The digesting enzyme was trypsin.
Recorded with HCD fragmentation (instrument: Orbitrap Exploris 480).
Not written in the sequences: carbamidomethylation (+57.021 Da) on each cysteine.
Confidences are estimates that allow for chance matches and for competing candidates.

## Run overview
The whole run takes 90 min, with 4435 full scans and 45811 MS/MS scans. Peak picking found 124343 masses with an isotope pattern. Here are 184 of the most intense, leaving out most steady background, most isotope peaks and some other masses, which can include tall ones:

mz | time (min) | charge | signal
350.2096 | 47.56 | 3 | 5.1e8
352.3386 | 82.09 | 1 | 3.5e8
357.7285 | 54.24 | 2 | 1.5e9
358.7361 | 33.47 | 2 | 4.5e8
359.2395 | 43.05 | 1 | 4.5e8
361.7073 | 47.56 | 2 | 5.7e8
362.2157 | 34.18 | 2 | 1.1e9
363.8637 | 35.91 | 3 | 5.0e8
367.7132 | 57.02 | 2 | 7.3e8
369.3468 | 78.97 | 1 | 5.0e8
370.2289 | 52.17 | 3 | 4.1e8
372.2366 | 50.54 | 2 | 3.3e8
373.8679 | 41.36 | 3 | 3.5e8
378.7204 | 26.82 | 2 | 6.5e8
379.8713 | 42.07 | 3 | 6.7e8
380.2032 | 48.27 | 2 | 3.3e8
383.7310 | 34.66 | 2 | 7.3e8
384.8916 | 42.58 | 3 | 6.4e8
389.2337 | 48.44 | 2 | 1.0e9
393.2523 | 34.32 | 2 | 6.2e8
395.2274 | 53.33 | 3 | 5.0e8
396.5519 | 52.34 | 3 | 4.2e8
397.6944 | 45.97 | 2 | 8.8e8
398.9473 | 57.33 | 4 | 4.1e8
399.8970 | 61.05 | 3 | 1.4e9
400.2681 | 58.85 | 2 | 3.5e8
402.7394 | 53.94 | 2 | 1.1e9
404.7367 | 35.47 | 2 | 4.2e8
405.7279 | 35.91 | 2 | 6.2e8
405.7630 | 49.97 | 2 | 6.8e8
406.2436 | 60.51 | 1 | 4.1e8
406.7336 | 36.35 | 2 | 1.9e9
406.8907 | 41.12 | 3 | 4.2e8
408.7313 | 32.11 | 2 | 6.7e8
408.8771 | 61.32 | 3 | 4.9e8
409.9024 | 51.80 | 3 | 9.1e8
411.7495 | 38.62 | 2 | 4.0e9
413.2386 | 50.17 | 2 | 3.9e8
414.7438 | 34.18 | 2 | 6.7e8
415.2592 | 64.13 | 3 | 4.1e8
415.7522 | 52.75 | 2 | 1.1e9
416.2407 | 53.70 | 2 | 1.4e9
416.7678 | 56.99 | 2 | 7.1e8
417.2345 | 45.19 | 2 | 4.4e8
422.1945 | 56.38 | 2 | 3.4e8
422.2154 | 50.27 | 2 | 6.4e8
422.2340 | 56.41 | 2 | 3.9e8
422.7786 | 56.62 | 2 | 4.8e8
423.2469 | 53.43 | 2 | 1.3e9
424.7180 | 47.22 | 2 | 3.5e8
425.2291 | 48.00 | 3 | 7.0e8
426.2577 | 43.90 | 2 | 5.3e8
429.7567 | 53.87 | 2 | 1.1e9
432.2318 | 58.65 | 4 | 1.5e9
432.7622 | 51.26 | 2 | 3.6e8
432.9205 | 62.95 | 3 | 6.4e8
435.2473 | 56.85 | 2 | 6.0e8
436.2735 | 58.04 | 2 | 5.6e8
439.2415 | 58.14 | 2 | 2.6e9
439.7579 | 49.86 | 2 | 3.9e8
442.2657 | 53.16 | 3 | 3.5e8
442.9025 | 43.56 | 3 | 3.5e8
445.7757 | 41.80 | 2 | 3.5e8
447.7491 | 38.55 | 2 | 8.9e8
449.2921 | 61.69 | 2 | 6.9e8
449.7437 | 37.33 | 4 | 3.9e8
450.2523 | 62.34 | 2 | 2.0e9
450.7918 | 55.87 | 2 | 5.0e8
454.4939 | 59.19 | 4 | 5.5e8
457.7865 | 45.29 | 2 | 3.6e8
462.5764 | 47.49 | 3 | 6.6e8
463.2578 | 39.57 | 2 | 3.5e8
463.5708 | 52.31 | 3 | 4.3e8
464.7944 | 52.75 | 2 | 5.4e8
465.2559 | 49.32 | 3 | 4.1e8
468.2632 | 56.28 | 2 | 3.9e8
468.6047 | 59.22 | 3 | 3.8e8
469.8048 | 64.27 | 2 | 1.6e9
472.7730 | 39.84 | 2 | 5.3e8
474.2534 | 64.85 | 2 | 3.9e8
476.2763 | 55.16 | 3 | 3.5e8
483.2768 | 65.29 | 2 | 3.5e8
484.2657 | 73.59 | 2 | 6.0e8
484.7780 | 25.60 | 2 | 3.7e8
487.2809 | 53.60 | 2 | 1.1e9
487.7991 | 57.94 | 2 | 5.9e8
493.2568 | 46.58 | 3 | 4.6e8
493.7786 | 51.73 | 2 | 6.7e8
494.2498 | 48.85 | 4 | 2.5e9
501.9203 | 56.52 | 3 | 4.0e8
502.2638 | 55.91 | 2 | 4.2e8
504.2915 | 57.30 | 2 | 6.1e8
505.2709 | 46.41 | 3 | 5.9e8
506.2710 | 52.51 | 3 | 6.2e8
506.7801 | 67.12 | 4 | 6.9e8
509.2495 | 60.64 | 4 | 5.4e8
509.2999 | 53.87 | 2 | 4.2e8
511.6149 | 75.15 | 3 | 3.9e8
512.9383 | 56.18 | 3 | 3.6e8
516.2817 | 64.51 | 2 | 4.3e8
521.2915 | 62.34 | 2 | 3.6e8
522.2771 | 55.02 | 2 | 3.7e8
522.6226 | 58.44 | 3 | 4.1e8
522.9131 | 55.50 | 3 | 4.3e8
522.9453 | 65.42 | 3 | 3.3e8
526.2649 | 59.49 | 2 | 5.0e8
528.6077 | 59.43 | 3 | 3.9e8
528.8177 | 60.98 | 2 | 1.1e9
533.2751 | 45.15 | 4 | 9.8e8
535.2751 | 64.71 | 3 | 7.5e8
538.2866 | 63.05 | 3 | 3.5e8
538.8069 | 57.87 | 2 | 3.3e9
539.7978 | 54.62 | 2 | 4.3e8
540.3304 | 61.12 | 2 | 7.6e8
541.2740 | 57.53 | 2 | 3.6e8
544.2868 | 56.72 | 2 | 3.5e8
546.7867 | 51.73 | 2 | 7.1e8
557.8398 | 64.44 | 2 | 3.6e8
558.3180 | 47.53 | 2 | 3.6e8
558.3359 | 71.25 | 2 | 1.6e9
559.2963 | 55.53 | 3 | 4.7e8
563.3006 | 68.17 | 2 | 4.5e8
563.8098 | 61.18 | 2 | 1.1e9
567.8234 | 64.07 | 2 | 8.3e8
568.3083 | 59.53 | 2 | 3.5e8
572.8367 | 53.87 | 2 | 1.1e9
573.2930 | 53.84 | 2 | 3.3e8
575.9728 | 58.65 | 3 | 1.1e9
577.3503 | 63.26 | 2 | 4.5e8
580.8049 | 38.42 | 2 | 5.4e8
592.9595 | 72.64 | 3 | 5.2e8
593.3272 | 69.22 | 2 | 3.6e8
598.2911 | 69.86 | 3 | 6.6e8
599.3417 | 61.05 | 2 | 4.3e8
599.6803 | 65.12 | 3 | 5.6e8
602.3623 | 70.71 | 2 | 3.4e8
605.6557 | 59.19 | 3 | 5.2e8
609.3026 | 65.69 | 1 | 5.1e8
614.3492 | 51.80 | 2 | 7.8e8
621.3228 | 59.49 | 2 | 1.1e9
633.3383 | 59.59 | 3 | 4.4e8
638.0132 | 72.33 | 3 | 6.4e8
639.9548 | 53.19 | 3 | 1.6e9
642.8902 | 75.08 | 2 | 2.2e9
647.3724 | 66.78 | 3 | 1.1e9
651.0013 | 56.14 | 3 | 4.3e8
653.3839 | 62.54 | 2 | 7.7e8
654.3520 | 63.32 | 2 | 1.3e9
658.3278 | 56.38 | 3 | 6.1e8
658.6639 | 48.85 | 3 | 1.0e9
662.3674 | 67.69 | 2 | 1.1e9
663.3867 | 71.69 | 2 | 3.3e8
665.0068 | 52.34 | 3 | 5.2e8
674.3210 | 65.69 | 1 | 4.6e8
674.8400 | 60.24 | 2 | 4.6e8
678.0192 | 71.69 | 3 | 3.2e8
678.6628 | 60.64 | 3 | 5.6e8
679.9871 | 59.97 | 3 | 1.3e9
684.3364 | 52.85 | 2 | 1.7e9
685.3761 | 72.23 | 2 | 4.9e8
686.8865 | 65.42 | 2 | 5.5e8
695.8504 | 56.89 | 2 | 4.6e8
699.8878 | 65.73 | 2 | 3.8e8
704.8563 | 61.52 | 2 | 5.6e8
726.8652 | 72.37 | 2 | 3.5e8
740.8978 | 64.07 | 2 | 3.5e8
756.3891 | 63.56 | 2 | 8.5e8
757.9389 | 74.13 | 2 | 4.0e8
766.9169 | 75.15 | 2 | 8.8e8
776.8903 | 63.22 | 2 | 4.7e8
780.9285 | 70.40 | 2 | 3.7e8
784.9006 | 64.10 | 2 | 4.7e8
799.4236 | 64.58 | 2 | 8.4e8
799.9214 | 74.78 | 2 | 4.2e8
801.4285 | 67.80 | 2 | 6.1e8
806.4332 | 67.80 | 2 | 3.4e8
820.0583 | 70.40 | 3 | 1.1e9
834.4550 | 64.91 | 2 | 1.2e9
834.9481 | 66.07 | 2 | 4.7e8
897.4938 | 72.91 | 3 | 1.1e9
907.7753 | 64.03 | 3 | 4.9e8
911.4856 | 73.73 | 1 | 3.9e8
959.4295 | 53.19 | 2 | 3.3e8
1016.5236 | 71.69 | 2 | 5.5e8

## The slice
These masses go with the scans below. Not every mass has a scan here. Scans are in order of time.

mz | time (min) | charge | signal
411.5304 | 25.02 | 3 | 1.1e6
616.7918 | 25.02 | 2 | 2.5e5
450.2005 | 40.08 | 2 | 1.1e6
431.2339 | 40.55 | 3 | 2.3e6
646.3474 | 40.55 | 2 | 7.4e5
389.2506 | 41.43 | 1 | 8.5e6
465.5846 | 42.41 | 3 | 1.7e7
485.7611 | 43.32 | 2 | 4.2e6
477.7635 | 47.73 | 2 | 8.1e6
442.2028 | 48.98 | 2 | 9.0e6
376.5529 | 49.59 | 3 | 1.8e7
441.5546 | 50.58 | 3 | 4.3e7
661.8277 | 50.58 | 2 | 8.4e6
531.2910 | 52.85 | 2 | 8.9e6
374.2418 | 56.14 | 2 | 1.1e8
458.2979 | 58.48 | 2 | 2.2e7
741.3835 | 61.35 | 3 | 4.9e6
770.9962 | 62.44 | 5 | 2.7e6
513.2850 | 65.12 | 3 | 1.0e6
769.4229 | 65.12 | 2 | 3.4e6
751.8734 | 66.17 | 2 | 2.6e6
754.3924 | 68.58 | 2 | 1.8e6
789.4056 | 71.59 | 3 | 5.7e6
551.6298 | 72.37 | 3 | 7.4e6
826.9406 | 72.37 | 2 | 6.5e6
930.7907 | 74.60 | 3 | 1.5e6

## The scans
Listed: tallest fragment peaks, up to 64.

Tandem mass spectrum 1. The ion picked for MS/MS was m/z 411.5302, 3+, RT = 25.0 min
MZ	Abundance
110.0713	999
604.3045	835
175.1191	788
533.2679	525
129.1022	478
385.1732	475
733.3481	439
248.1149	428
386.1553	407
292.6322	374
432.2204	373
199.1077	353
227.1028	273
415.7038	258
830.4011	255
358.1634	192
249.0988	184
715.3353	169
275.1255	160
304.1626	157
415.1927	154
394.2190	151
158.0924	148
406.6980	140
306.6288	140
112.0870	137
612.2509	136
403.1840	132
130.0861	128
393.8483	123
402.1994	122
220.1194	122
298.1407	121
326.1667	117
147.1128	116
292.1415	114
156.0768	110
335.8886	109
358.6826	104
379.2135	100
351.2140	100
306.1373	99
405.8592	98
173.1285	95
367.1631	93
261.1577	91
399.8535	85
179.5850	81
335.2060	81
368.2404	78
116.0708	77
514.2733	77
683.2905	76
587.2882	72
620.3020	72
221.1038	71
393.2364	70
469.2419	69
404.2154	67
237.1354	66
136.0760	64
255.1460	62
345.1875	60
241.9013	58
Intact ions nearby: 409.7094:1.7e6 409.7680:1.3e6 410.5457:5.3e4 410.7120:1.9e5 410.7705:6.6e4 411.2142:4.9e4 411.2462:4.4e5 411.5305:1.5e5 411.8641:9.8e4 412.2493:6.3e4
What it could be:
1) QHHPEATQER, probability 0.99
Fragment annotation:
- immonium H, 110.07
- immonium R-NH3, 112.09
- y1-NH3, 158.09
- y1, 175.12
- internal PE-CO, 199.11
- internal PE, 227.10
- b2-H2O, 248.11
- b2-NH3, 249.10
- internal HH, 275.13
- internal PEA, 298.14
- y2, 304.16
- b5-H2O(2+), 306.14
- b5-NH3(2+), 306.63
- b3-H2O, 385.17
- b3-NH3, 386.16
- b3, 403.18
- p-NH3(3+), 405.86
- y7-H2O(2+), 406.70
- y3-NH3, 415.19
- y7(2+), 415.70
- y3, 432.22
- y4, 533.27
- y5, 604.30
- b5-NH3, 612.25
- b6-NH3, 683.29
- y6-H2O, 715.34
- y6, 733.35
- y7, 830.40

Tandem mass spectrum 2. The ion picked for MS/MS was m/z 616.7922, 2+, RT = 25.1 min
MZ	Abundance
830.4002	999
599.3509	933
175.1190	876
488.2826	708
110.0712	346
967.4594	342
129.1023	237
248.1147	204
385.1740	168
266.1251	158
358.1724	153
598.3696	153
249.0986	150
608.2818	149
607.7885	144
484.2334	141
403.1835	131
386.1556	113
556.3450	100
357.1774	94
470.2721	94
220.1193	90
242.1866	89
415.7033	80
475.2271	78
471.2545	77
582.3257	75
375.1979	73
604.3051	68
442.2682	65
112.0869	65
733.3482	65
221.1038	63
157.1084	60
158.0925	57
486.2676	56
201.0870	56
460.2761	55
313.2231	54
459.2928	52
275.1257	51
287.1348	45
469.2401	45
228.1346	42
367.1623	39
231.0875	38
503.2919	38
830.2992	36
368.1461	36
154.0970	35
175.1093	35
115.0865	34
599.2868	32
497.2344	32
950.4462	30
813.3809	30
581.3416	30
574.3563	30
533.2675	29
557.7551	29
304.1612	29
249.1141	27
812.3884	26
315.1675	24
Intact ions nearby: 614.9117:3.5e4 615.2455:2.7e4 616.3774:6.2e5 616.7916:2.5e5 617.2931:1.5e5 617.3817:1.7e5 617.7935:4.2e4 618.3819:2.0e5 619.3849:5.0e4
Same neutral mass as scan 1, in a different charge state and at about the same time. Shared peaks include that scan's b3, y1, y2, y4, y5, y6, y7 and y7(2+).
What it could be:
1) QHHPEATQER, probability 0.99
Fragment annotation:
- immonium H, 110.07
- immonium R-NH3, 112.09
- y1-H2O, 157.11
- y1-NH3, 158.09
- y1, 175.12
- internal EA, 201.09
- b2-H2O, 248.11
- b2-NH3, 249.10
- b2, 266.13
- internal HH, 275.13
- y2-NH3, 287.13
- y2, 304.16
- y6-H2O(2+), 358.17
- b3-H2O, 385.17
- b3-NH3, 386.16
- b3, 403.18
- y7(2+), 415.70
- y8-H2O(2+), 475.23
- y8(2+), 484.23
- y4, 533.27
- y5, 604.31
- p-H2O(2+), 607.79
- p-NH3(2+), 608.28
- y6, 733.35
- y7-H2O, 812.39
- y7-NH3, 813.38
- y7, 830.40
- y8, 967.46

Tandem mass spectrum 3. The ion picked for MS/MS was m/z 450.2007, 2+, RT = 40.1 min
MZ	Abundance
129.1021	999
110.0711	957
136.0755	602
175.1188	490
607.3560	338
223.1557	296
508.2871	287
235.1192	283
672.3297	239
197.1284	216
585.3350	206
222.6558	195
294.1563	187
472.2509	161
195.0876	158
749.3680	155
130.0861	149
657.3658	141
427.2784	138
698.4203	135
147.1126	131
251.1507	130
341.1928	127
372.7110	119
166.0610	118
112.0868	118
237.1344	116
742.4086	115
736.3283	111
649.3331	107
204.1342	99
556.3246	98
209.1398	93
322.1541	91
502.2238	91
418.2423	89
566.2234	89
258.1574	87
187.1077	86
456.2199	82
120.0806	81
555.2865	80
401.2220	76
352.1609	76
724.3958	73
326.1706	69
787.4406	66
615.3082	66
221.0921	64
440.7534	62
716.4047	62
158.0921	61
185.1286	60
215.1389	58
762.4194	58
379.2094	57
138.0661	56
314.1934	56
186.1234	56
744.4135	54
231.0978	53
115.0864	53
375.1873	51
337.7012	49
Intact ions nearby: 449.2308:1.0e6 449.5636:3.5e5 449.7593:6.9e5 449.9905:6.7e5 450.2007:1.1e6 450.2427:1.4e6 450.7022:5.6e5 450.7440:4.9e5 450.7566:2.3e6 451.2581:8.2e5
What it could be:
1) YGIEDM[+15.9949]R, probability 0.99
Fragment annotation:
- immonium R-NH3, 112.09
- immonium Y, 136.08
- y1-NH3, 158.09
- y1, 175.12
- b2, 221.09
- y2-CH4SO, 258.16
- y2, 322.15
- y4-CH4SO, 502.22
- y4, 566.22
- y5-CH4SO, 615.31
- y6-CH4SO, 672.33
- y6, 736.33
Probable second peptide in the scan: VGHVGLYR [z=2] - b3 294.16, y4 508.29, y5 607.36, y6 744.41

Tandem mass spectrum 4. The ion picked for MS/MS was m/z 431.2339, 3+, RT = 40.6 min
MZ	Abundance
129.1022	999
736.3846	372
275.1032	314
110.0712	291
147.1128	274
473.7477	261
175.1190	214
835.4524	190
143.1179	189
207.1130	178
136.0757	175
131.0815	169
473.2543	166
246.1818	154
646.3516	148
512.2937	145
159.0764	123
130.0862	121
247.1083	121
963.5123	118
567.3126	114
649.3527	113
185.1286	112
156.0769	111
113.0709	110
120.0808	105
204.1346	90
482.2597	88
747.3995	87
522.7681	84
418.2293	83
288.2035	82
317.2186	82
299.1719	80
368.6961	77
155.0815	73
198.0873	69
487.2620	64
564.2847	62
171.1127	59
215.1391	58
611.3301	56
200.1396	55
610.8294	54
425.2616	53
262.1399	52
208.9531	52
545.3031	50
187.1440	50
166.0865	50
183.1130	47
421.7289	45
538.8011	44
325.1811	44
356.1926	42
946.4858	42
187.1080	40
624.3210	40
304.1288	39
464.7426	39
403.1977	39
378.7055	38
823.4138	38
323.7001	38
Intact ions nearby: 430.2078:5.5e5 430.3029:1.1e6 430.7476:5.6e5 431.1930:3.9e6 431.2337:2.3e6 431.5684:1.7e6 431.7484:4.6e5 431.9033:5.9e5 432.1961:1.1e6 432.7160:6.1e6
What it could be:
1) ASGIQVSHSHIR, probability 0.99
Fragment annotation:
- immonium H, 110.07
- a2, 131.08
- b2, 159.08
- y1, 175.12
- b3-H2O, 198.09
- y2, 288.20
- internal GIQ, 299.17
- y5(2+), 325.18
- y6(2+), 368.70
- y7(2+), 418.23
- y3, 425.26
- y8-H2O(2+), 473.25
- y8-NH3(2+), 473.75
- y8(2+), 482.26
- y4, 512.29
- y9(2+), 538.80
- y10(2+), 567.31
- y11(2+), 610.83
- y11(2+) 13C, 611.33
- p(2+), 646.35
- y5, 649.35
- y6, 736.38
- y7, 835.45
- y8-NH3, 946.49
- y8, 963.51

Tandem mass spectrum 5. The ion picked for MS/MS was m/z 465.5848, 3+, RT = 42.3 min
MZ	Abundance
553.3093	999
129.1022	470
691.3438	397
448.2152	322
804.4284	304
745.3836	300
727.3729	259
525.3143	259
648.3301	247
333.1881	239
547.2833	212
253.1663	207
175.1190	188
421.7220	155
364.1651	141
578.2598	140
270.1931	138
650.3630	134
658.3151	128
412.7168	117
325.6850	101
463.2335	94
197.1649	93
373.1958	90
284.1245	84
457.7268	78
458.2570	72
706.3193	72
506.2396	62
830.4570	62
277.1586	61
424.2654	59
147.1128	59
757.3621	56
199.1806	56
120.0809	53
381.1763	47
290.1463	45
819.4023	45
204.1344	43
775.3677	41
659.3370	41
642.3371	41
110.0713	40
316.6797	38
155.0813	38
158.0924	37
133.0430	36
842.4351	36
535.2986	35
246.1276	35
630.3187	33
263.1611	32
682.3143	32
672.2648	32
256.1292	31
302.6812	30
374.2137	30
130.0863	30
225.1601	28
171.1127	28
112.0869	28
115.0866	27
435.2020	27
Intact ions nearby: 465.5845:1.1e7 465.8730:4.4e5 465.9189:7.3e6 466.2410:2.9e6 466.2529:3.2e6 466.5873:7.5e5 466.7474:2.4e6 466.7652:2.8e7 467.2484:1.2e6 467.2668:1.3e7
What it could be:
1) LRPGEPPTVDSAR, probability 0.99
Fragment annotation:
- immonium R-NH3, 112.09
- internal PG, 155.08
- y1-NH3, 158.09
- y1, 175.12
- b2-NH3, 253.17
- b2, 270.19
- b5(2+), 277.16
- internal PGE, 284.12
- b6-H2O(2+), 316.68
- b6(2+), 325.69
- y3, 333.19
- y7(2+), 373.20
- b7(2+), 374.21
- internal PGEP, 381.18
- y8-H2O(2+), 412.72
- y8(2+), 421.72
- b4, 424.27
- y4, 448.22
- y10-NH3(2+), 506.24
- a5, 525.31
- b5-H2O, 535.30
- y5, 547.28
- b5, 553.31
- y6-H2O, 630.32
- y6, 648.33
- b6, 650.36
- y7-H2O, 727.37
- y7, 745.38
- b8-H2O, 830.46
- y8, 842.44

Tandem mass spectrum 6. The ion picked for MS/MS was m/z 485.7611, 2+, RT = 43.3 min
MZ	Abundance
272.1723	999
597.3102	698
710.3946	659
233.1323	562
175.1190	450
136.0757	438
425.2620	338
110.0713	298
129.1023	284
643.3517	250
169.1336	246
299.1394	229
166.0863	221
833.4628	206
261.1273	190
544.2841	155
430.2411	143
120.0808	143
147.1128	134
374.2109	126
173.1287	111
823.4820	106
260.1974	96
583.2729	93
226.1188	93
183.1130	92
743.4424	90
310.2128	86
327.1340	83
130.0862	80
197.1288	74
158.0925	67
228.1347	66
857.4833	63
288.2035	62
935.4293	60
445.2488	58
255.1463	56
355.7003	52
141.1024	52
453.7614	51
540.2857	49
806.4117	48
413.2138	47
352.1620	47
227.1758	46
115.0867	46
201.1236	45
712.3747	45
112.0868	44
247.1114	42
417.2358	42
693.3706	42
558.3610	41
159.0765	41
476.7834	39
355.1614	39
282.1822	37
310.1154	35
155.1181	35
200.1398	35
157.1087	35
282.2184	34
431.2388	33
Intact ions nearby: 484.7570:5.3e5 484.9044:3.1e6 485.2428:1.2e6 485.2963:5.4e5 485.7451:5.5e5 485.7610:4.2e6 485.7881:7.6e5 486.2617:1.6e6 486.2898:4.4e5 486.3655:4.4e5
What it could be:
1) M[+15.9949]LIGDHIR, probability 0.99
Fragment annotation:
- immonium H, 110.07
- immonium R-NH3, 112.09
- y1-H2O, 157.11
- y1-NH3, 158.09
- y1, 175.12
- b2-CH4SO, 197.13
- internal LI, 227.18
- a2, 233.13
- b2, 261.13
- y2, 288.20
- internal GDH, 310.12
- b3-CH4SO, 310.21
- y6(2+), 355.70
- b3, 374.21
- y3, 425.26
- p-CH4SO(2+), 453.76
- y4, 540.29
- y5, 597.31
- y6-NH3, 693.37
- y6, 710.39
- y7, 823.48

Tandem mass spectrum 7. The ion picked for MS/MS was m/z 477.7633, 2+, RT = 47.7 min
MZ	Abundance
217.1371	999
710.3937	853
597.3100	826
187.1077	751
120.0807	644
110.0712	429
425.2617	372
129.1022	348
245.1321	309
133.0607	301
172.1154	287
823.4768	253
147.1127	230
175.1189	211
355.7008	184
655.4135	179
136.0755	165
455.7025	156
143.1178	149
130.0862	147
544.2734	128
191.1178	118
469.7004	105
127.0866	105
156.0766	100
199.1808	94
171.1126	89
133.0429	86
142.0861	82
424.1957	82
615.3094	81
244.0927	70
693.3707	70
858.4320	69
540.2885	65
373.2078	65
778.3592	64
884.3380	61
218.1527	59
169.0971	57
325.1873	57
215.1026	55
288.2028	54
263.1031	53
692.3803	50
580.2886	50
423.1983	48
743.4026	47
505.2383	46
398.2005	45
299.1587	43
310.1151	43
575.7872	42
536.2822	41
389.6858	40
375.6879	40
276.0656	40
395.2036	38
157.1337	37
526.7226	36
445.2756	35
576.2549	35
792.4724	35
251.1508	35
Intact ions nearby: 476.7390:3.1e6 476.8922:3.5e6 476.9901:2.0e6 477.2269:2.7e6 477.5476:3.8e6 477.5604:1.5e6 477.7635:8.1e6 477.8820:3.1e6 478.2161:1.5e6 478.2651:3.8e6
Relative to scan 6, the neutral mass is about 16.00 Da lighter. Recurring here: that scan's y1, y2, y3, y4, y5, y6, y6(2+) and y7. Moved by the same mass: scan 6's b2 to 245.13.
What it could be:
1) MLIGDHIR, probability 0.99
Fragment annotation:
- immonium H, 110.07
- internal IG-CO, 143.12
- internal IG, 171.11
- y1, 175.12
- a2, 217.14
- b2, 245.13
- internal HI, 251.15
- y2, 288.20
- y5(2+), 299.16
- internal GDH, 310.12
- y6(2+), 355.70
- internal IGDH, 423.20
- y3, 425.26
- y4, 540.29
- y5-NH3, 580.29
- y5, 597.31
- y6-H2O, 692.38
- y6-NH3, 693.37
- y6, 710.39
- y7, 823.48

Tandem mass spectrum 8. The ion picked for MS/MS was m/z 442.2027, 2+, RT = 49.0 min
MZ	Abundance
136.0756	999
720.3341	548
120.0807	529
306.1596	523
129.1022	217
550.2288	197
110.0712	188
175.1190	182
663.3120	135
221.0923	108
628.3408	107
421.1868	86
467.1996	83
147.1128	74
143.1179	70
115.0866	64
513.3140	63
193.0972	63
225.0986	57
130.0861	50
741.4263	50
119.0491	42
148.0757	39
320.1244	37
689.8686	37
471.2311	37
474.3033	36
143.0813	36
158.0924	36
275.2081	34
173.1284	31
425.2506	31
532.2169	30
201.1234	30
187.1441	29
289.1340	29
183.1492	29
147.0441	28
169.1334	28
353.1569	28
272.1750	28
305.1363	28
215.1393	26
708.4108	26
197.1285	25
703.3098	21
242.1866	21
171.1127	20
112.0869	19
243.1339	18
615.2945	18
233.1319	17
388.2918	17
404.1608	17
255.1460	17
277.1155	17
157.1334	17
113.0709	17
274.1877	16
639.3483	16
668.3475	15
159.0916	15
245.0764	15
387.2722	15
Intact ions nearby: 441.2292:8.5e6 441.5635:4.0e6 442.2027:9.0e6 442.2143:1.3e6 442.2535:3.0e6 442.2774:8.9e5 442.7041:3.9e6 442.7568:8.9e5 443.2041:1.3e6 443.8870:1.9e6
Relative to scan 3, this peptide measures about 16.00 Da lighter. The peaks in common include that scan's b2 and y1. Shifted by that mass: scan 3's y2 to 306.16, y4 to 550.23, y6 to 720.33.
What it could be:
1) YGIEDMR, probability 0.99
Fragment annotation:
- immonium R-NH3, 112.09
- immonium Y, 136.08
- internal GI-CO, 143.12
- y1-NH3, 158.09
- internal GI, 171.11
- y1, 175.12
- a2, 193.10
- internal IE-CO, 215.14
- b2, 221.09
- internal IE, 243.13
- internal ED, 245.08
- y2-NH3, 289.13
- y2, 306.16
- y3-NH3, 404.16
- y3, 421.19
- y4-H2O, 532.22
- y4, 550.23
- y5, 663.31
- y6-NH3, 703.31
- y6, 720.33

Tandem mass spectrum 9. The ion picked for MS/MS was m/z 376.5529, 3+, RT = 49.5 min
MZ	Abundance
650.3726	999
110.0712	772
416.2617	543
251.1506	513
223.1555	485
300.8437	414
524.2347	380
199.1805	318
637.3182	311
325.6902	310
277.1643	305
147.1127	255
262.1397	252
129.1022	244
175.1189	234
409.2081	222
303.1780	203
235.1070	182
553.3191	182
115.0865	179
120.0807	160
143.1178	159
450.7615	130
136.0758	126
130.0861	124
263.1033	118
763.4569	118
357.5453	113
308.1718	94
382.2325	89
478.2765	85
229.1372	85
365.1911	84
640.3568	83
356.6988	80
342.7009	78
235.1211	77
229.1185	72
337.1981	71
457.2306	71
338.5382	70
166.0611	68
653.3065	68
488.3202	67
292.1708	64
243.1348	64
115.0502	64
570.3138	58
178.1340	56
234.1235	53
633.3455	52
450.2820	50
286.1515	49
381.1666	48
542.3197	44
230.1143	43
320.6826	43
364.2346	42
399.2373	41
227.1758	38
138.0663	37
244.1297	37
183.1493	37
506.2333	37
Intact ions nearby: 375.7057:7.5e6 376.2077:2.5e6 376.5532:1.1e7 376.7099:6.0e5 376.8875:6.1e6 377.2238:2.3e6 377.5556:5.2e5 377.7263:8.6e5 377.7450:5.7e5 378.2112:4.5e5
What it could be:
1) GGLHLPHLQR, probability 0.99
Fragment annotation:
- immonium H, 110.07
- b2, 115.05
- y1, 175.12
- internal LH-CO, 223.16
- internal PH, 235.12
- internal LH, 251.15
- y4(2+), 277.16
- y2-NH3, 286.15
- y7(3+), 300.84
- y2, 303.18
- internal GLH, 308.17
- y5(2+), 325.69
- a4, 337.20
- y8(3+), 338.54
- b7(2+), 356.70
- y9(3+), 357.55
- internal LHL, 364.23
- b4, 365.19
- y6(2+), 382.23
- y3-NH3, 399.24
- y3, 416.26
- a5, 450.28
- y7(2+), 450.76
- b5, 478.28
- y4, 553.32
- y5-NH3, 633.35
- y5, 650.37
- y6, 763.46

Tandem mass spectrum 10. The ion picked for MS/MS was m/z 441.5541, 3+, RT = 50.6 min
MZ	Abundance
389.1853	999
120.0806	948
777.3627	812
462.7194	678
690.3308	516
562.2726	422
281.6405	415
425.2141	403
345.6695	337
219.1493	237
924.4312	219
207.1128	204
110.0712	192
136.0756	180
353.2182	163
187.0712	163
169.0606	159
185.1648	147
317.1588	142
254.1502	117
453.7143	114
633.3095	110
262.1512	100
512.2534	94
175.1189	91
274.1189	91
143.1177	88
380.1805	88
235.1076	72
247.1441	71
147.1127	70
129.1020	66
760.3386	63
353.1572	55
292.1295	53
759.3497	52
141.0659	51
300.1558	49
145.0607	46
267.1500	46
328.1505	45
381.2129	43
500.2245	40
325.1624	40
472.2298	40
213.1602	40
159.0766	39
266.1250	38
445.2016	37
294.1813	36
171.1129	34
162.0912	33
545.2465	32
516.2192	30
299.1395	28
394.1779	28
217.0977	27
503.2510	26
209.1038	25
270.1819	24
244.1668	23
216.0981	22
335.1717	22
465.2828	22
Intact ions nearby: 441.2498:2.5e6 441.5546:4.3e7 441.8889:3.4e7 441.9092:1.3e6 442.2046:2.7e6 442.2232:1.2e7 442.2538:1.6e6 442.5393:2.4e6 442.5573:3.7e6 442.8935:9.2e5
What it could be:
1) EGLVFSGAHYSR, probability 0.99
Fragment annotation:
- immonium H, 110.07
- immonium F, 120.08
- immonium Y, 136.08
- internal GL-CO, 143.12
- internal SG, 145.06
- a2, 159.08
- b2-H2O, 169.06
- internal GL, 171.11
- y1, 175.12
- internal LV-CO, 185.16
- b2, 187.07
- internal FS-CO, 207.11
- internal AH, 209.10
- internal LV, 213.16
- internal SGA, 216.10
- internal FS-H2O, 217.10
- internal VF-CO, 219.15
- internal FS, 235.11
- internal VF, 247.14
- y2, 262.15
- internal GAH, 266.13
- internal GLV, 270.18
- internal FSG-H2O, 274.12
- y4(2+), 281.64
- internal FSG, 292.13
- b3, 300.16
- y5(2+), 317.16
- y6(2+), 345.67
- internal SGAH, 353.16
- y7-H2O(2+), 380.18
- b4-H2O, 381.21
- y7(2+), 389.19
- y3, 425.21
- y8-H2O(2+), 453.71
- y8(2+), 462.72
- y9-H2O(2+), 503.25
- y9(2+), 512.25
- y4-NH3, 545.25
- y4, 562.27
- y5, 633.31
- y6, 690.33
- y7-H2O, 759.35
- y7-NH3, 760.34
- y7, 777.36
- y8, 924.43

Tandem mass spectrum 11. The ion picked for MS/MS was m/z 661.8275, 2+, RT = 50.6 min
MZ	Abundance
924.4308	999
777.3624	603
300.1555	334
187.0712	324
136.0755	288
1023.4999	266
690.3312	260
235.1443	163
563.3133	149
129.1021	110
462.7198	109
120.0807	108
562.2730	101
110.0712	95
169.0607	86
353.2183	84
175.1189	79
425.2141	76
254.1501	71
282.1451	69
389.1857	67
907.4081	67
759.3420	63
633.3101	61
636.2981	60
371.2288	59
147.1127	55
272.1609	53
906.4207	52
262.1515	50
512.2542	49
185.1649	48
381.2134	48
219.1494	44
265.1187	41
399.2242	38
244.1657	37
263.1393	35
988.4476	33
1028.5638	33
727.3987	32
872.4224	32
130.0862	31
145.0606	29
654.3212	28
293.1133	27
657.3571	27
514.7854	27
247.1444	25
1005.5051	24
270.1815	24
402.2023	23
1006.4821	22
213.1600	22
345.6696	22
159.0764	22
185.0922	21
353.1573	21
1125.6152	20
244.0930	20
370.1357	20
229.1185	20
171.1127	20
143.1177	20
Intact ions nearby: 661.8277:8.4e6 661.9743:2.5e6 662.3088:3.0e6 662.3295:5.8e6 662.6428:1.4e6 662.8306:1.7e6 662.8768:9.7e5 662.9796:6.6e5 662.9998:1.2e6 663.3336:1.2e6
Same neutral mass as scan 10, at another charge and at about the same time. Shared peaks include that scan's y5, y6, y6(2+), y7, y7(2+), y8, y8(2+) and y9(2+).
What it could be:
1) EGLVFSGAHYSR, probability 0.99
Fragment annotation:
- immonium H, 110.07
- immonium F, 120.08
- immonium Y, 136.08
- internal GL-CO, 143.12
- internal SG, 145.06
- a2, 159.08
- b2-H2O, 169.06
- internal GL, 171.11
- y1, 175.12
- internal LV-CO, 185.16
- b2, 187.07
- internal LV, 213.16
- internal VF-CO, 219.15
- internal VF, 247.14
- y2, 262.15
- internal GLV, 270.18
- a3, 272.16
- b3-H2O, 282.15
- b3, 300.16
- y6(2+), 345.67
- internal SGAH, 353.16
- a4, 371.23
- b4-H2O, 381.21
- y7(2+), 389.19
- b4, 399.22
- y3, 425.21
- y8(2+), 462.72
- y9(2+), 512.25
- y4, 562.27
- y5, 633.31
- y6, 690.33
- y7, 777.36
- y8-H2O, 906.42
- y8-NH3, 907.41
- y8, 924.43
- y9-NH3, 1006.48
- y9, 1023.50

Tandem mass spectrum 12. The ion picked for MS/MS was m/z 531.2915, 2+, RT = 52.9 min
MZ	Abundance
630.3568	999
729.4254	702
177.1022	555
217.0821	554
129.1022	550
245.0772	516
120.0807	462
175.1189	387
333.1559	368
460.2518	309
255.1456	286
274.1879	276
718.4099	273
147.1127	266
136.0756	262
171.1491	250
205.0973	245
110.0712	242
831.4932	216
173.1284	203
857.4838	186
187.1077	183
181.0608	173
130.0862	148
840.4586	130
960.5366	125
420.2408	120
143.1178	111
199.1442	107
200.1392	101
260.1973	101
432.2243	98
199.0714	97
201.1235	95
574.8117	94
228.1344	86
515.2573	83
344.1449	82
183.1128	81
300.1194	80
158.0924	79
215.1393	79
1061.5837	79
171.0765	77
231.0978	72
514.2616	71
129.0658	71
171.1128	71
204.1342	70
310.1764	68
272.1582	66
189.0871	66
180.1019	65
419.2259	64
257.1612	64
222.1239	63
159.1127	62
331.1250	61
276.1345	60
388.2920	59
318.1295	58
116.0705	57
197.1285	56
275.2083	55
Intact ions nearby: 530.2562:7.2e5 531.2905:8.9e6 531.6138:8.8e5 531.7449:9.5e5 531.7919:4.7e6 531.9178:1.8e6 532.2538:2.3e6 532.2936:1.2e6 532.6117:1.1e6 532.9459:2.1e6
What it could be:
1) GFQVVAGEVR, probability 0.99
Fragment annotation:
- immonium F, 120.08
- internal AG, 129.07
- internal VA-CO, 143.12
- y1-NH3, 158.09
- internal VA, 171.11
- internal VV-CO, 171.15
- y1, 175.12
- a2, 177.10
- internal VV, 199.14
- internal QV-CO, 200.14
- b2, 205.10
- internal QV, 228.13
- y2-NH3, 257.16
- y2, 274.19
- internal FQ, 276.13
- b3, 333.16
- y8-H2O(2+), 420.24
- b4, 432.22
- y4, 460.25
- b5-NH3, 514.26
- y6, 630.36
- y7, 729.43
- y8-NH3, 840.46
- y8, 857.48
Probable second peptide in the scan: DEVVSTELSQDLKK [z=3] - y1 147.11, b2 245.08, y2 275.21, b3 344.14, y3 388.29, y6 718.41, y7 831.49, y8 960.54, y9 1061.58

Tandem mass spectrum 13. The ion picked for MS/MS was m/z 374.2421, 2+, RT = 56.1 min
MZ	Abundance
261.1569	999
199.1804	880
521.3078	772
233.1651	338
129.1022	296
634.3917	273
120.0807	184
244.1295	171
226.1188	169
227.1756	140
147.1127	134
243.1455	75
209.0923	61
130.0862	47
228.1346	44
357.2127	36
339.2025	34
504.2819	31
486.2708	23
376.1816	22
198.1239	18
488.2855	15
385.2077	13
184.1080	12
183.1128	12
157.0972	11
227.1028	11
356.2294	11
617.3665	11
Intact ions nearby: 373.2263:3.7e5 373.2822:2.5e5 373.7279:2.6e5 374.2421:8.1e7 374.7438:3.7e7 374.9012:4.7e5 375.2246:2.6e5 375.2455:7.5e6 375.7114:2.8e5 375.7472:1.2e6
What it could be: unknown

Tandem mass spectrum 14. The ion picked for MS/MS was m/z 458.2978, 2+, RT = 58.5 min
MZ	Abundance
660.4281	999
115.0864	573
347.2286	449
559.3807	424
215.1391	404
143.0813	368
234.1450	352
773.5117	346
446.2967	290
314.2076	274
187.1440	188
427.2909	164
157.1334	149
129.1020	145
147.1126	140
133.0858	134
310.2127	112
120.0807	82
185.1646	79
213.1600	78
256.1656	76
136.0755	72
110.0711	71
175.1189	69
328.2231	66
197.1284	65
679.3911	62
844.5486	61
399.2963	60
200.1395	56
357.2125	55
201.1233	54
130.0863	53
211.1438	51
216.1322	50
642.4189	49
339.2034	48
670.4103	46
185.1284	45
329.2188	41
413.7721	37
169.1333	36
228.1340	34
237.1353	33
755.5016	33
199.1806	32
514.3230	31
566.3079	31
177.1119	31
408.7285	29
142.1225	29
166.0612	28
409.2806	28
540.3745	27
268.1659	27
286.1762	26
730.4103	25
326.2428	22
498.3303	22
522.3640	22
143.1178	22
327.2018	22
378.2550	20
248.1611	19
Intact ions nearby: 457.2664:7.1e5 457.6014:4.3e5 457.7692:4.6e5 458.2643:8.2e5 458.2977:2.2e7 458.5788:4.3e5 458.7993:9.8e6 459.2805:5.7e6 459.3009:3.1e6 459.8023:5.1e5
What it could be:
1) AAITLVLSK, probability 0.90
2) AALTIVISK, probability 0.10
Fragment annotation, taking the likeliest candidate:
- a2, 115.09
- y1-H2O, 129.10
- y1-NH3, 130.09
- b2, 143.08
- y1, 147.11
- internal AI-CO, 157.13
- internal AI, 185.13
- internal LV-CO, 185.16
- internal LS, 201.12
- internal LV, 213.16
- y4-NH3(2+), 215.14
- y2-H2O, 216.13
- y2, 234.15
- b3, 256.17
- internal AIT-H2O, 268.17
- internal AIT, 286.18
- internal ITL-H2O, 310.21
- internal TLV, 314.21
- internal LVL, 326.24
- internal ITL, 328.22
- y3-H2O, 329.22
- b4-H2O, 339.20
- y3, 347.23
- b4, 357.21
- y7-H2O(2+), 378.26
- y8-H2O(2+), 413.77
- internal ITLV, 427.29
- y4, 446.30
- y5, 559.38
- y6-H2O, 642.42
- y6, 660.43
- y7-H2O, 755.50
- y7, 773.51
- y8, 844.55

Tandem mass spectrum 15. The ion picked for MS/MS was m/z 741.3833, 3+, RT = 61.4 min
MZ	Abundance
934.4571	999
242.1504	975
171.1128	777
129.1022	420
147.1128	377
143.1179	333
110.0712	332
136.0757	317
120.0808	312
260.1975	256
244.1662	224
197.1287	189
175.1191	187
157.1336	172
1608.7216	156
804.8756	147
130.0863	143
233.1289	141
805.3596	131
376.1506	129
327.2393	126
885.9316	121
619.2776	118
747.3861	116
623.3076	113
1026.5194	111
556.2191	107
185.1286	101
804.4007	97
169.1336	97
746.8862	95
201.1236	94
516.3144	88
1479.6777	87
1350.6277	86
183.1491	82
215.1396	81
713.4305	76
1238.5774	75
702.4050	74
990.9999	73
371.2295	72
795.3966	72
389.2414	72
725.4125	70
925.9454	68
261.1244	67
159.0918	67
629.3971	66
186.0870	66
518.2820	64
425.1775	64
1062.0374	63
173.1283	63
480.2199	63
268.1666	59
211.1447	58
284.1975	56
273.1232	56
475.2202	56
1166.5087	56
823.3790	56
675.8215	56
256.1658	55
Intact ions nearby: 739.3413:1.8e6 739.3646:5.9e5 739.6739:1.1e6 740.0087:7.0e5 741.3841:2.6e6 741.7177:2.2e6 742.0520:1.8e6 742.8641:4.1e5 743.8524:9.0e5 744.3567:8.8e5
What it could be:
1) VAALPYDVYNREEALEEIK, probability 0.99
Fragment annotation:
- y1-H2O, 129.10
- y1-NH3, 130.09
- immonium Y, 136.08
- a2, 143.12
- y1, 147.11
- internal AL-CO, 157.13
- b2, 171.11
- internal LP-CO, 183.15
- internal AL, 185.13
- internal LP, 211.14
- internal PY-CO, 233.13
- b3, 242.15
- internal AAL, 256.17
- y2, 260.20
- internal PY, 261.12
- y3-H2O, 371.23
- internal PYD, 376.15
- y3, 389.24
- internal PYDV, 475.22
- y4, 518.28
- y6, 702.41
- y12(2+), 746.89
- y12(2+) 13C, 747.39
- y13-H2O(2+), 795.40
- y13(2+), 804.40
- y14(2+), 885.93
- y15-NH3(2+), 925.95
- y15(2+), 934.46
- y16(2+), 991.00
- y17(2+), 1026.52
- y18(2+), 1062.04

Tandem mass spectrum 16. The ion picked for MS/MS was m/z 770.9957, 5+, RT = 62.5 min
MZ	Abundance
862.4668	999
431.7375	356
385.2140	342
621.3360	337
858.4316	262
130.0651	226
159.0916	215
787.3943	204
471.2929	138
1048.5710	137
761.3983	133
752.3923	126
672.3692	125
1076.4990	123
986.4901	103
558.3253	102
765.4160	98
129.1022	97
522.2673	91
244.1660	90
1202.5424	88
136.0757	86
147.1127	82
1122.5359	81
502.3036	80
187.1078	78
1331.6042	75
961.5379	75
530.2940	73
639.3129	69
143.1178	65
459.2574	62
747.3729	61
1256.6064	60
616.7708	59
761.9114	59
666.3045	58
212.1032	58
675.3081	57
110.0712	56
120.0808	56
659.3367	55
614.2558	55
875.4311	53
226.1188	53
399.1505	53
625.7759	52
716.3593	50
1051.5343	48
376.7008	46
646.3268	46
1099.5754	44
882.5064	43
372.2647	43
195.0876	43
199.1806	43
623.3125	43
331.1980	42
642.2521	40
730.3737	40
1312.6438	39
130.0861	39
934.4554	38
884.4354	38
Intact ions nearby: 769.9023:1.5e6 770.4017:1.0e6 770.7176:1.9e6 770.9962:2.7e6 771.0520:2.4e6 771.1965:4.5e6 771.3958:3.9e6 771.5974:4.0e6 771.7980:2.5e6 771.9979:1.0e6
What it could be: unassigned

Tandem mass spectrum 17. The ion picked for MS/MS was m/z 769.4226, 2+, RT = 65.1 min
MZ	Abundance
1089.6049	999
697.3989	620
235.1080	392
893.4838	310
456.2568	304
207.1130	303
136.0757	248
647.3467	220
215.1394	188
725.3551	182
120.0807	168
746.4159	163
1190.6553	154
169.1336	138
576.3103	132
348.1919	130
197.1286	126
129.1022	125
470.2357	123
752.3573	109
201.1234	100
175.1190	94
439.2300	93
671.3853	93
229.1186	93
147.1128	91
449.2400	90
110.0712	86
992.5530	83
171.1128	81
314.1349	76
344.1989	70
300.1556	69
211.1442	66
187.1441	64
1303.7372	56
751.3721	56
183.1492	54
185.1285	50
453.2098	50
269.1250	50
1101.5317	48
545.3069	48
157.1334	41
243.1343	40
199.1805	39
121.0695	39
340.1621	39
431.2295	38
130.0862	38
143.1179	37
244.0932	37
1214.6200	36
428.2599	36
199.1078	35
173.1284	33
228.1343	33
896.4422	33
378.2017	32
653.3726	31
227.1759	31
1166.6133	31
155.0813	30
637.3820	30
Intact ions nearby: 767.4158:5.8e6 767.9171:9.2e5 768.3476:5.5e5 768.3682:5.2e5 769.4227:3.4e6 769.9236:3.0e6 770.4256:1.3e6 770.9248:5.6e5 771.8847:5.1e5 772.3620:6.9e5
What it could be:
1) AYLTPVFVAGSTVGR, probability 0.99
Fragment annotation:
- immonium F, 120.08
- immonium Y, 136.08
- internal VA-CO, 143.12
- internal PV-CO, 169.13
- internal VA, 171.11
- internal TV-CO, 173.13
- y1, 175.12
- internal LT-CO, 187.14
- internal PV, 197.13
- internal TP, 199.11
- internal TV, 201.12
- a2, 207.11
- internal LT, 215.14
- internal VAG, 228.13
- b2, 235.11
- internal PVF, 344.20
- b3, 348.19
- internal YLT, 378.20
- b4-H2O, 431.23
- b4, 449.24
- y11(2+), 545.31
- y6, 576.31
- y7, 647.35
- y8, 746.42
- y9, 893.48
- y10, 992.55
- y11, 1089.60
- y12, 1190.66
- y13, 1303.74

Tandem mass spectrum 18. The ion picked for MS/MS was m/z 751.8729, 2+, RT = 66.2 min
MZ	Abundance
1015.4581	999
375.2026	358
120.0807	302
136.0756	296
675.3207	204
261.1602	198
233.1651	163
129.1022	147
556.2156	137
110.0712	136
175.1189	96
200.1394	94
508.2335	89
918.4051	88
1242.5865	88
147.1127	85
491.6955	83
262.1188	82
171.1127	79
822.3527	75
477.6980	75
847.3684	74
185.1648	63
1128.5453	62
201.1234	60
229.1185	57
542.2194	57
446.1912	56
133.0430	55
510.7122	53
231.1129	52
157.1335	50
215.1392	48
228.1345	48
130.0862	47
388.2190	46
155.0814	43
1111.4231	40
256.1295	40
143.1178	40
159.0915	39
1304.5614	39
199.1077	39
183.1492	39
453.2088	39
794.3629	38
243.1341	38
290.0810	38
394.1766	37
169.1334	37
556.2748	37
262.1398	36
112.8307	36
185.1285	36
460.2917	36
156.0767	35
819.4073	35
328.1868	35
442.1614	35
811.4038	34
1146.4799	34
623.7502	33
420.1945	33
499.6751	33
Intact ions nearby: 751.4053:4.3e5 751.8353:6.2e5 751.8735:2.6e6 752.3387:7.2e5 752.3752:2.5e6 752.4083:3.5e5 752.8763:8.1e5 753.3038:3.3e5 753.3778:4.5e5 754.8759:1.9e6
What it could be:
1) LFNLPAGDWGAGER, probability 0.99
Fragment annotation:
- immonium F, 120.08
- immonium W, 159.09
- y1, 175.12
- internal NL-CO, 200.14
- internal NL, 228.13
- a2, 233.17
- b2, 261.16
- internal FN, 262.12
- b3, 375.20
- y10(2+), 508.23
- y6, 675.32
- b8-NH3, 811.40
- y8, 847.37
- y9, 918.41
- y10, 1015.46
- y11, 1128.55
- y12, 1242.59

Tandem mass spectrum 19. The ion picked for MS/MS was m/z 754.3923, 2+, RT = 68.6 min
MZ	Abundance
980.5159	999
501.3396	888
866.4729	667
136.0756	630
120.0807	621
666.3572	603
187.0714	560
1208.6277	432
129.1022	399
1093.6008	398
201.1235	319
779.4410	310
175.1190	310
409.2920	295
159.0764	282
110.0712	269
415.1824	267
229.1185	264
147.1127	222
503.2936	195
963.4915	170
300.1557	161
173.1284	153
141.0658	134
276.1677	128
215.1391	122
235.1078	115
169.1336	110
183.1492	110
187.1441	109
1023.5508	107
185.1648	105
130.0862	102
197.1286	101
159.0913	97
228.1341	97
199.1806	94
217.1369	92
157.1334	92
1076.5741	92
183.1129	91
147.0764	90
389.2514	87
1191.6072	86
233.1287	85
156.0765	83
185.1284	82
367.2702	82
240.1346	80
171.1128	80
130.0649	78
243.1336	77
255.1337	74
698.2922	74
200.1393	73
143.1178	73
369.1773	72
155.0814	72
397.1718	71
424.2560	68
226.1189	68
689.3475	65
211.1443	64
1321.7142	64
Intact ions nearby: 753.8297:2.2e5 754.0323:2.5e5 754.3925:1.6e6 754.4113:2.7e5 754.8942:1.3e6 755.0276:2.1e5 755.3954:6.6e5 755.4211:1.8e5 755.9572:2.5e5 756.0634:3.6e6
What it could be:
1) GELDLNSIYNLTR, probability 0.99
Fragment annotation:
- immonium Y, 136.08
- a2, 159.08
- internal SI-CO, 173.13
- y1, 175.12
- internal SI-H2O, 183.11
- b2, 187.07
- internal LT-CO, 187.14
- internal LT-H2O, 197.13
- internal LN-CO, 200.14
- internal SI, 201.12
- internal LT, 215.14
- internal LN, 228.13
- internal LD, 229.12
- internal EL, 243.13
- y2, 276.17
- b3, 300.16
- y3, 389.25
- b4-H2O, 397.17
- b4, 415.18
- y4, 503.29
- y5, 666.36
- y6, 779.44
- y7, 866.47
- y8-NH3, 963.49
- y8, 980.52
- y9-NH3, 1076.57
- y9, 1093.60
- y10-NH3, 1191.61
- y10, 1208.63
- y11, 1321.71

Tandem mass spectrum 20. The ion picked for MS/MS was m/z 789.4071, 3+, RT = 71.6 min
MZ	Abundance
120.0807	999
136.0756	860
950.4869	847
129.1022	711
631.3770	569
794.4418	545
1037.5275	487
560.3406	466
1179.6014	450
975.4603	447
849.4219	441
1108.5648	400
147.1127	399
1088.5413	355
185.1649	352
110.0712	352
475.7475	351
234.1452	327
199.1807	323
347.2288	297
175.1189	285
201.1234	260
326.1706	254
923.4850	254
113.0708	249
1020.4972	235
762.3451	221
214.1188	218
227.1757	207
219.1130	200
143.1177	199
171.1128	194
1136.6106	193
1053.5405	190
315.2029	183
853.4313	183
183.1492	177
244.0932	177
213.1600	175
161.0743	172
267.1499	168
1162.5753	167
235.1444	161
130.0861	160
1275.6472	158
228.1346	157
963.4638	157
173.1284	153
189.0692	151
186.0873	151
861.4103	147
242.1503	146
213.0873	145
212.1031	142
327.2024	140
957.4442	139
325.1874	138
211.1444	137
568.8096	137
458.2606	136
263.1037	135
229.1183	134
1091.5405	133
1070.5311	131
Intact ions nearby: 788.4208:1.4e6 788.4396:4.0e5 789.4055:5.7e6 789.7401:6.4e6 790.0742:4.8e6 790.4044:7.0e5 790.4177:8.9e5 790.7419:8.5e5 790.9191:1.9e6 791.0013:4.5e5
What it could be:
1) GMGSSSAAIVGGLVAANEYAGGVLSK, probability 0.99
Fragment annotation:
- y1-H2O, 129.10
- y1-NH3, 130.09
- immonium Y, 136.08
- internal GL-CO, 143.12
- y1, 147.11
- a2, 161.07
- internal GL, 171.11
- internal LS-CO, 173.13
- internal IV-CO, 185.16
- internal AN, 186.09
- b2, 189.07
- internal LS, 201.12
- internal IV, 213.16
- internal VGG, 214.12
- internal GGL, 228.13
- y2, 234.15
- internal VAA, 242.15
- internal NE, 244.09
- internal IVGG, 327.20
- y3, 347.23
- y6, 560.34
- y7, 631.38
- b9, 762.35
- y8, 794.44
- b10, 861.41
- y9, 923.49
- b12-H2O, 957.44
- b12, 975.46
- y10-NH3, 1020.50
- y10, 1037.53
- b13-H2O, 1070.53
- b13, 1088.54
- y11-NH3, 1091.54
- y11, 1108.56
- y12-NH3, 1162.58
- y12, 1179.60

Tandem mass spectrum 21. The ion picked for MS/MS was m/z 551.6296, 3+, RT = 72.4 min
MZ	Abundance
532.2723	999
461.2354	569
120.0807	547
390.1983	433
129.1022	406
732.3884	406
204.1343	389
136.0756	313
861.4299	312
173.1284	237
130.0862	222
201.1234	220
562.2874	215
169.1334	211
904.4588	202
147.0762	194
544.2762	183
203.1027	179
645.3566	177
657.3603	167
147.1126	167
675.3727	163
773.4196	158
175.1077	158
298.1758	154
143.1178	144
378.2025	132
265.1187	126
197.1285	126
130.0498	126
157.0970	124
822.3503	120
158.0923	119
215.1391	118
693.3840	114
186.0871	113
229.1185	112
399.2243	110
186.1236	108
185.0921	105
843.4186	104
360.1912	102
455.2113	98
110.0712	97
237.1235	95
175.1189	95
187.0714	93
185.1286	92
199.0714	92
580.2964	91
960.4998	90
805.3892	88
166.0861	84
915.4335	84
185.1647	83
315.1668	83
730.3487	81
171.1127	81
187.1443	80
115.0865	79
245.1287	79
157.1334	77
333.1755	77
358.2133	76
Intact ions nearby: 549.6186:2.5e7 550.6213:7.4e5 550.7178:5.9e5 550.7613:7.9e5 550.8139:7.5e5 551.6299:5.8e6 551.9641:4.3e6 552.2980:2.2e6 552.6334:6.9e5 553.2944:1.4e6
What it could be:
1) TTITYLVESIAAGEGK, probability 0.99
Fragment annotation:
- y1-H2O, 129.10
- y1-NH3, 130.09
- immonium Y, 136.08
- y1, 147.11
- internal IA-CO, 157.13
- internal SI-CO, 173.13
- a2, 175.11
- b2-H2O, 185.09
- internal IA, 185.13
- y2-H2O, 186.12
- internal GE, 187.07
- internal TI-CO, 187.14
- internal TI-H2O, 197.13
- internal SI, 201.12
- b2, 203.10
- y2, 204.13
- internal TI, 215.14
- internal VE, 229.12
- internal TY-CO, 237.12
- internal TY, 265.12
- b3-H2O, 298.18
- y3-H2O, 315.17
- y3, 333.18
- internal ITY-H2O, 360.19
- internal ITY, 378.20
- y4, 390.20
- b4-H2O, 399.22
- y5, 461.24
- y6, 532.27
- b5-H2O, 562.29
- b5, 580.30
- y7, 645.36
- b6-H2O, 675.37
- b6, 693.38
- y8, 732.39
- y9-H2O, 843.42
- y9, 861.43
- y10, 960.50

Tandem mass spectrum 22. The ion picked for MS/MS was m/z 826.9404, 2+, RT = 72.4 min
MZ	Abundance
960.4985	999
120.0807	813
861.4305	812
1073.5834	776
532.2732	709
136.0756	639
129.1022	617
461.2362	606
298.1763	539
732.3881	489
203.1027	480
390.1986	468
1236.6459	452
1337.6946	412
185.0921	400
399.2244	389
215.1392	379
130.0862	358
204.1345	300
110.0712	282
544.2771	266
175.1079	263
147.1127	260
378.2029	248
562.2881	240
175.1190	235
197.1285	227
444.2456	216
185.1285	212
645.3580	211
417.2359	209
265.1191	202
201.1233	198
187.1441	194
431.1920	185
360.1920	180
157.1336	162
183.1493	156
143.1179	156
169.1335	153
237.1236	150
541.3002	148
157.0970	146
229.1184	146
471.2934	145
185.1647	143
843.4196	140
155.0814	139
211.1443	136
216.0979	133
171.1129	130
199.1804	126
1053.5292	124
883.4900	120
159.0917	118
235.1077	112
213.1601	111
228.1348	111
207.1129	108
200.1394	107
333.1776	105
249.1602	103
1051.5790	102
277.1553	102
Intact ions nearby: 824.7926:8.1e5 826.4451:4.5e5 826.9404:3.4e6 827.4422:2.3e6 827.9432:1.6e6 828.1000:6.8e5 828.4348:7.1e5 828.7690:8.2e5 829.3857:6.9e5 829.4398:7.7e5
The same neutral mass as scan 21, in a different charge state and at about the same time. Recurring here: scan 21's y3, y4, y5, y6, y7, y8, y9 and y10.
What it could be:
1) TTITYLVESIAAGEGK, probability 0.99
Fragment annotation:
- y1-H2O, 129.10
- y1-NH3, 130.09
- immonium Y, 136.08
- y1, 147.11
- internal IA-CO, 157.13
- a2, 175.11
- b2-H2O, 185.09
- internal IA, 185.13
- internal LV-CO, 185.16
- internal TI-CO, 187.14
- internal TI-H2O, 197.13
- internal SI, 201.12
- b2, 203.10
- y2, 204.13
- internal LV, 213.16
- internal TI, 215.14
- internal VE, 229.12
- internal TY-CO, 237.12
- internal YL-CO, 249.16
- internal TY, 265.12
- internal YL, 277.16
- b3-H2O, 298.18
- y3, 333.18
- internal ITY-H2O, 360.19
- internal ITY, 378.20
- y4, 390.20
- b4-H2O, 399.22
- b4, 417.24
- y5, 461.24
- y6, 532.27
- b5-H2O, 562.29
- y7, 645.36
- y8, 732.39
- y9-H2O, 843.42
- y9, 861.43
- y10, 960.50
- y11, 1073.58
- y12, 1236.65
- y13, 1337.69

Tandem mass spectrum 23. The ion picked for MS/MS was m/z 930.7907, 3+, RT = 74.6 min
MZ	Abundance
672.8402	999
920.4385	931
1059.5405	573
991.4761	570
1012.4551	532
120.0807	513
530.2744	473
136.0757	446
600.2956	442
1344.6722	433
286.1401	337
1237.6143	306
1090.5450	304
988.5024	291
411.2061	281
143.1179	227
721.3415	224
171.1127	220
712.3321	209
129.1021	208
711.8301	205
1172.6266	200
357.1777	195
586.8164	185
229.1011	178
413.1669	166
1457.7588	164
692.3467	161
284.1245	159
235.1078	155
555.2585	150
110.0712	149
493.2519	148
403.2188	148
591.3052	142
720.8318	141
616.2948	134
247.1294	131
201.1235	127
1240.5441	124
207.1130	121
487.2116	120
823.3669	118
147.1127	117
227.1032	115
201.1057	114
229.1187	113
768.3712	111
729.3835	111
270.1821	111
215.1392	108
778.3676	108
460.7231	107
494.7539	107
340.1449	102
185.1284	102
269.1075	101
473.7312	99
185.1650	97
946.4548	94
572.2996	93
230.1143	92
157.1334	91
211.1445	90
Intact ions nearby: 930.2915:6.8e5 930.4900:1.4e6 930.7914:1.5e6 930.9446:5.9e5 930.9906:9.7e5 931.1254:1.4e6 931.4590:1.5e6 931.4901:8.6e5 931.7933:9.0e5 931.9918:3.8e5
What it could be:
1) MHAFLPEGEPMVTLFVAPMTSVEEK, probability 0.99
Fragment annotation:
- immonium H, 110.07
- immonium F, 120.08
- y1-H2O, 129.10
- y1, 147.11
- b2, 269.11
- internal PEG, 284.12
- b3, 340.14
- internal PEGE, 413.17
- y8(2+), 460.72
- b4, 487.21
- b10(2+), 555.26
- a5, 572.30
- b5, 600.30
- y6, 692.35
- b13-H2O(2+), 711.83
- b13-H2O(2+) 13C, 712.33
- b13(2+), 720.83
- b14-H2O(2+), 768.37
- y8, 920.44
- y9, 991.48
- b9, 1012.46
- y10, 1090.55
- y11, 1237.61
- b11, 1240.54

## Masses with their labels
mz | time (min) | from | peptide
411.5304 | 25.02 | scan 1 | QHHPEATQER
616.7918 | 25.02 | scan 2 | QHHPEATQER
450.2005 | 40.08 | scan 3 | YGIEDM[+15.9949]R
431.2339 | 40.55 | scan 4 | ASGIQVSHSHIR
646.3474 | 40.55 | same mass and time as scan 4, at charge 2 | ASGIQVSHSHIR
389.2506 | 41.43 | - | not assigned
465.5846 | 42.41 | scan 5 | LRPGEPPTVDSAR
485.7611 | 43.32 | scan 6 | M[+15.9949]LIGDHIR
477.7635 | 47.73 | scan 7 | MLIGDHIR
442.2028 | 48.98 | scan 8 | YGIEDMR
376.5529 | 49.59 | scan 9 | GGLHLPHLQR
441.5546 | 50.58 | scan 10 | EGLVFSGAHYSR
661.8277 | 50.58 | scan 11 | EGLVFSGAHYSR
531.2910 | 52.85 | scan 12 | GFQVVAGEVR
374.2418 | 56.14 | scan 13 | not assigned
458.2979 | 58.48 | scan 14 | AAITLVLSK
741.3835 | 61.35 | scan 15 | VAALPYDVYNREEALEEIK
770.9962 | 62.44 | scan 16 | not assigned
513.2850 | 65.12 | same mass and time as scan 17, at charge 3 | AYLTPVFVAGSTVGR
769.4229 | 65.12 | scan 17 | AYLTPVFVAGSTVGR
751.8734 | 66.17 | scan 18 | LFNLPAGDWGAGER
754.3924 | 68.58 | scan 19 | GELDLNSIYNLTR
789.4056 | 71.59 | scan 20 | GMGSSSAAIVGGLVAANEYAGGVLSK
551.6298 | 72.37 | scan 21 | TTITYLVESIAAGEGK
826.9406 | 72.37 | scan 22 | TTITYLVESIAAGEGK
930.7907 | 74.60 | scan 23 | MHAFLPEGEPMVTLFVAPMTSVEEK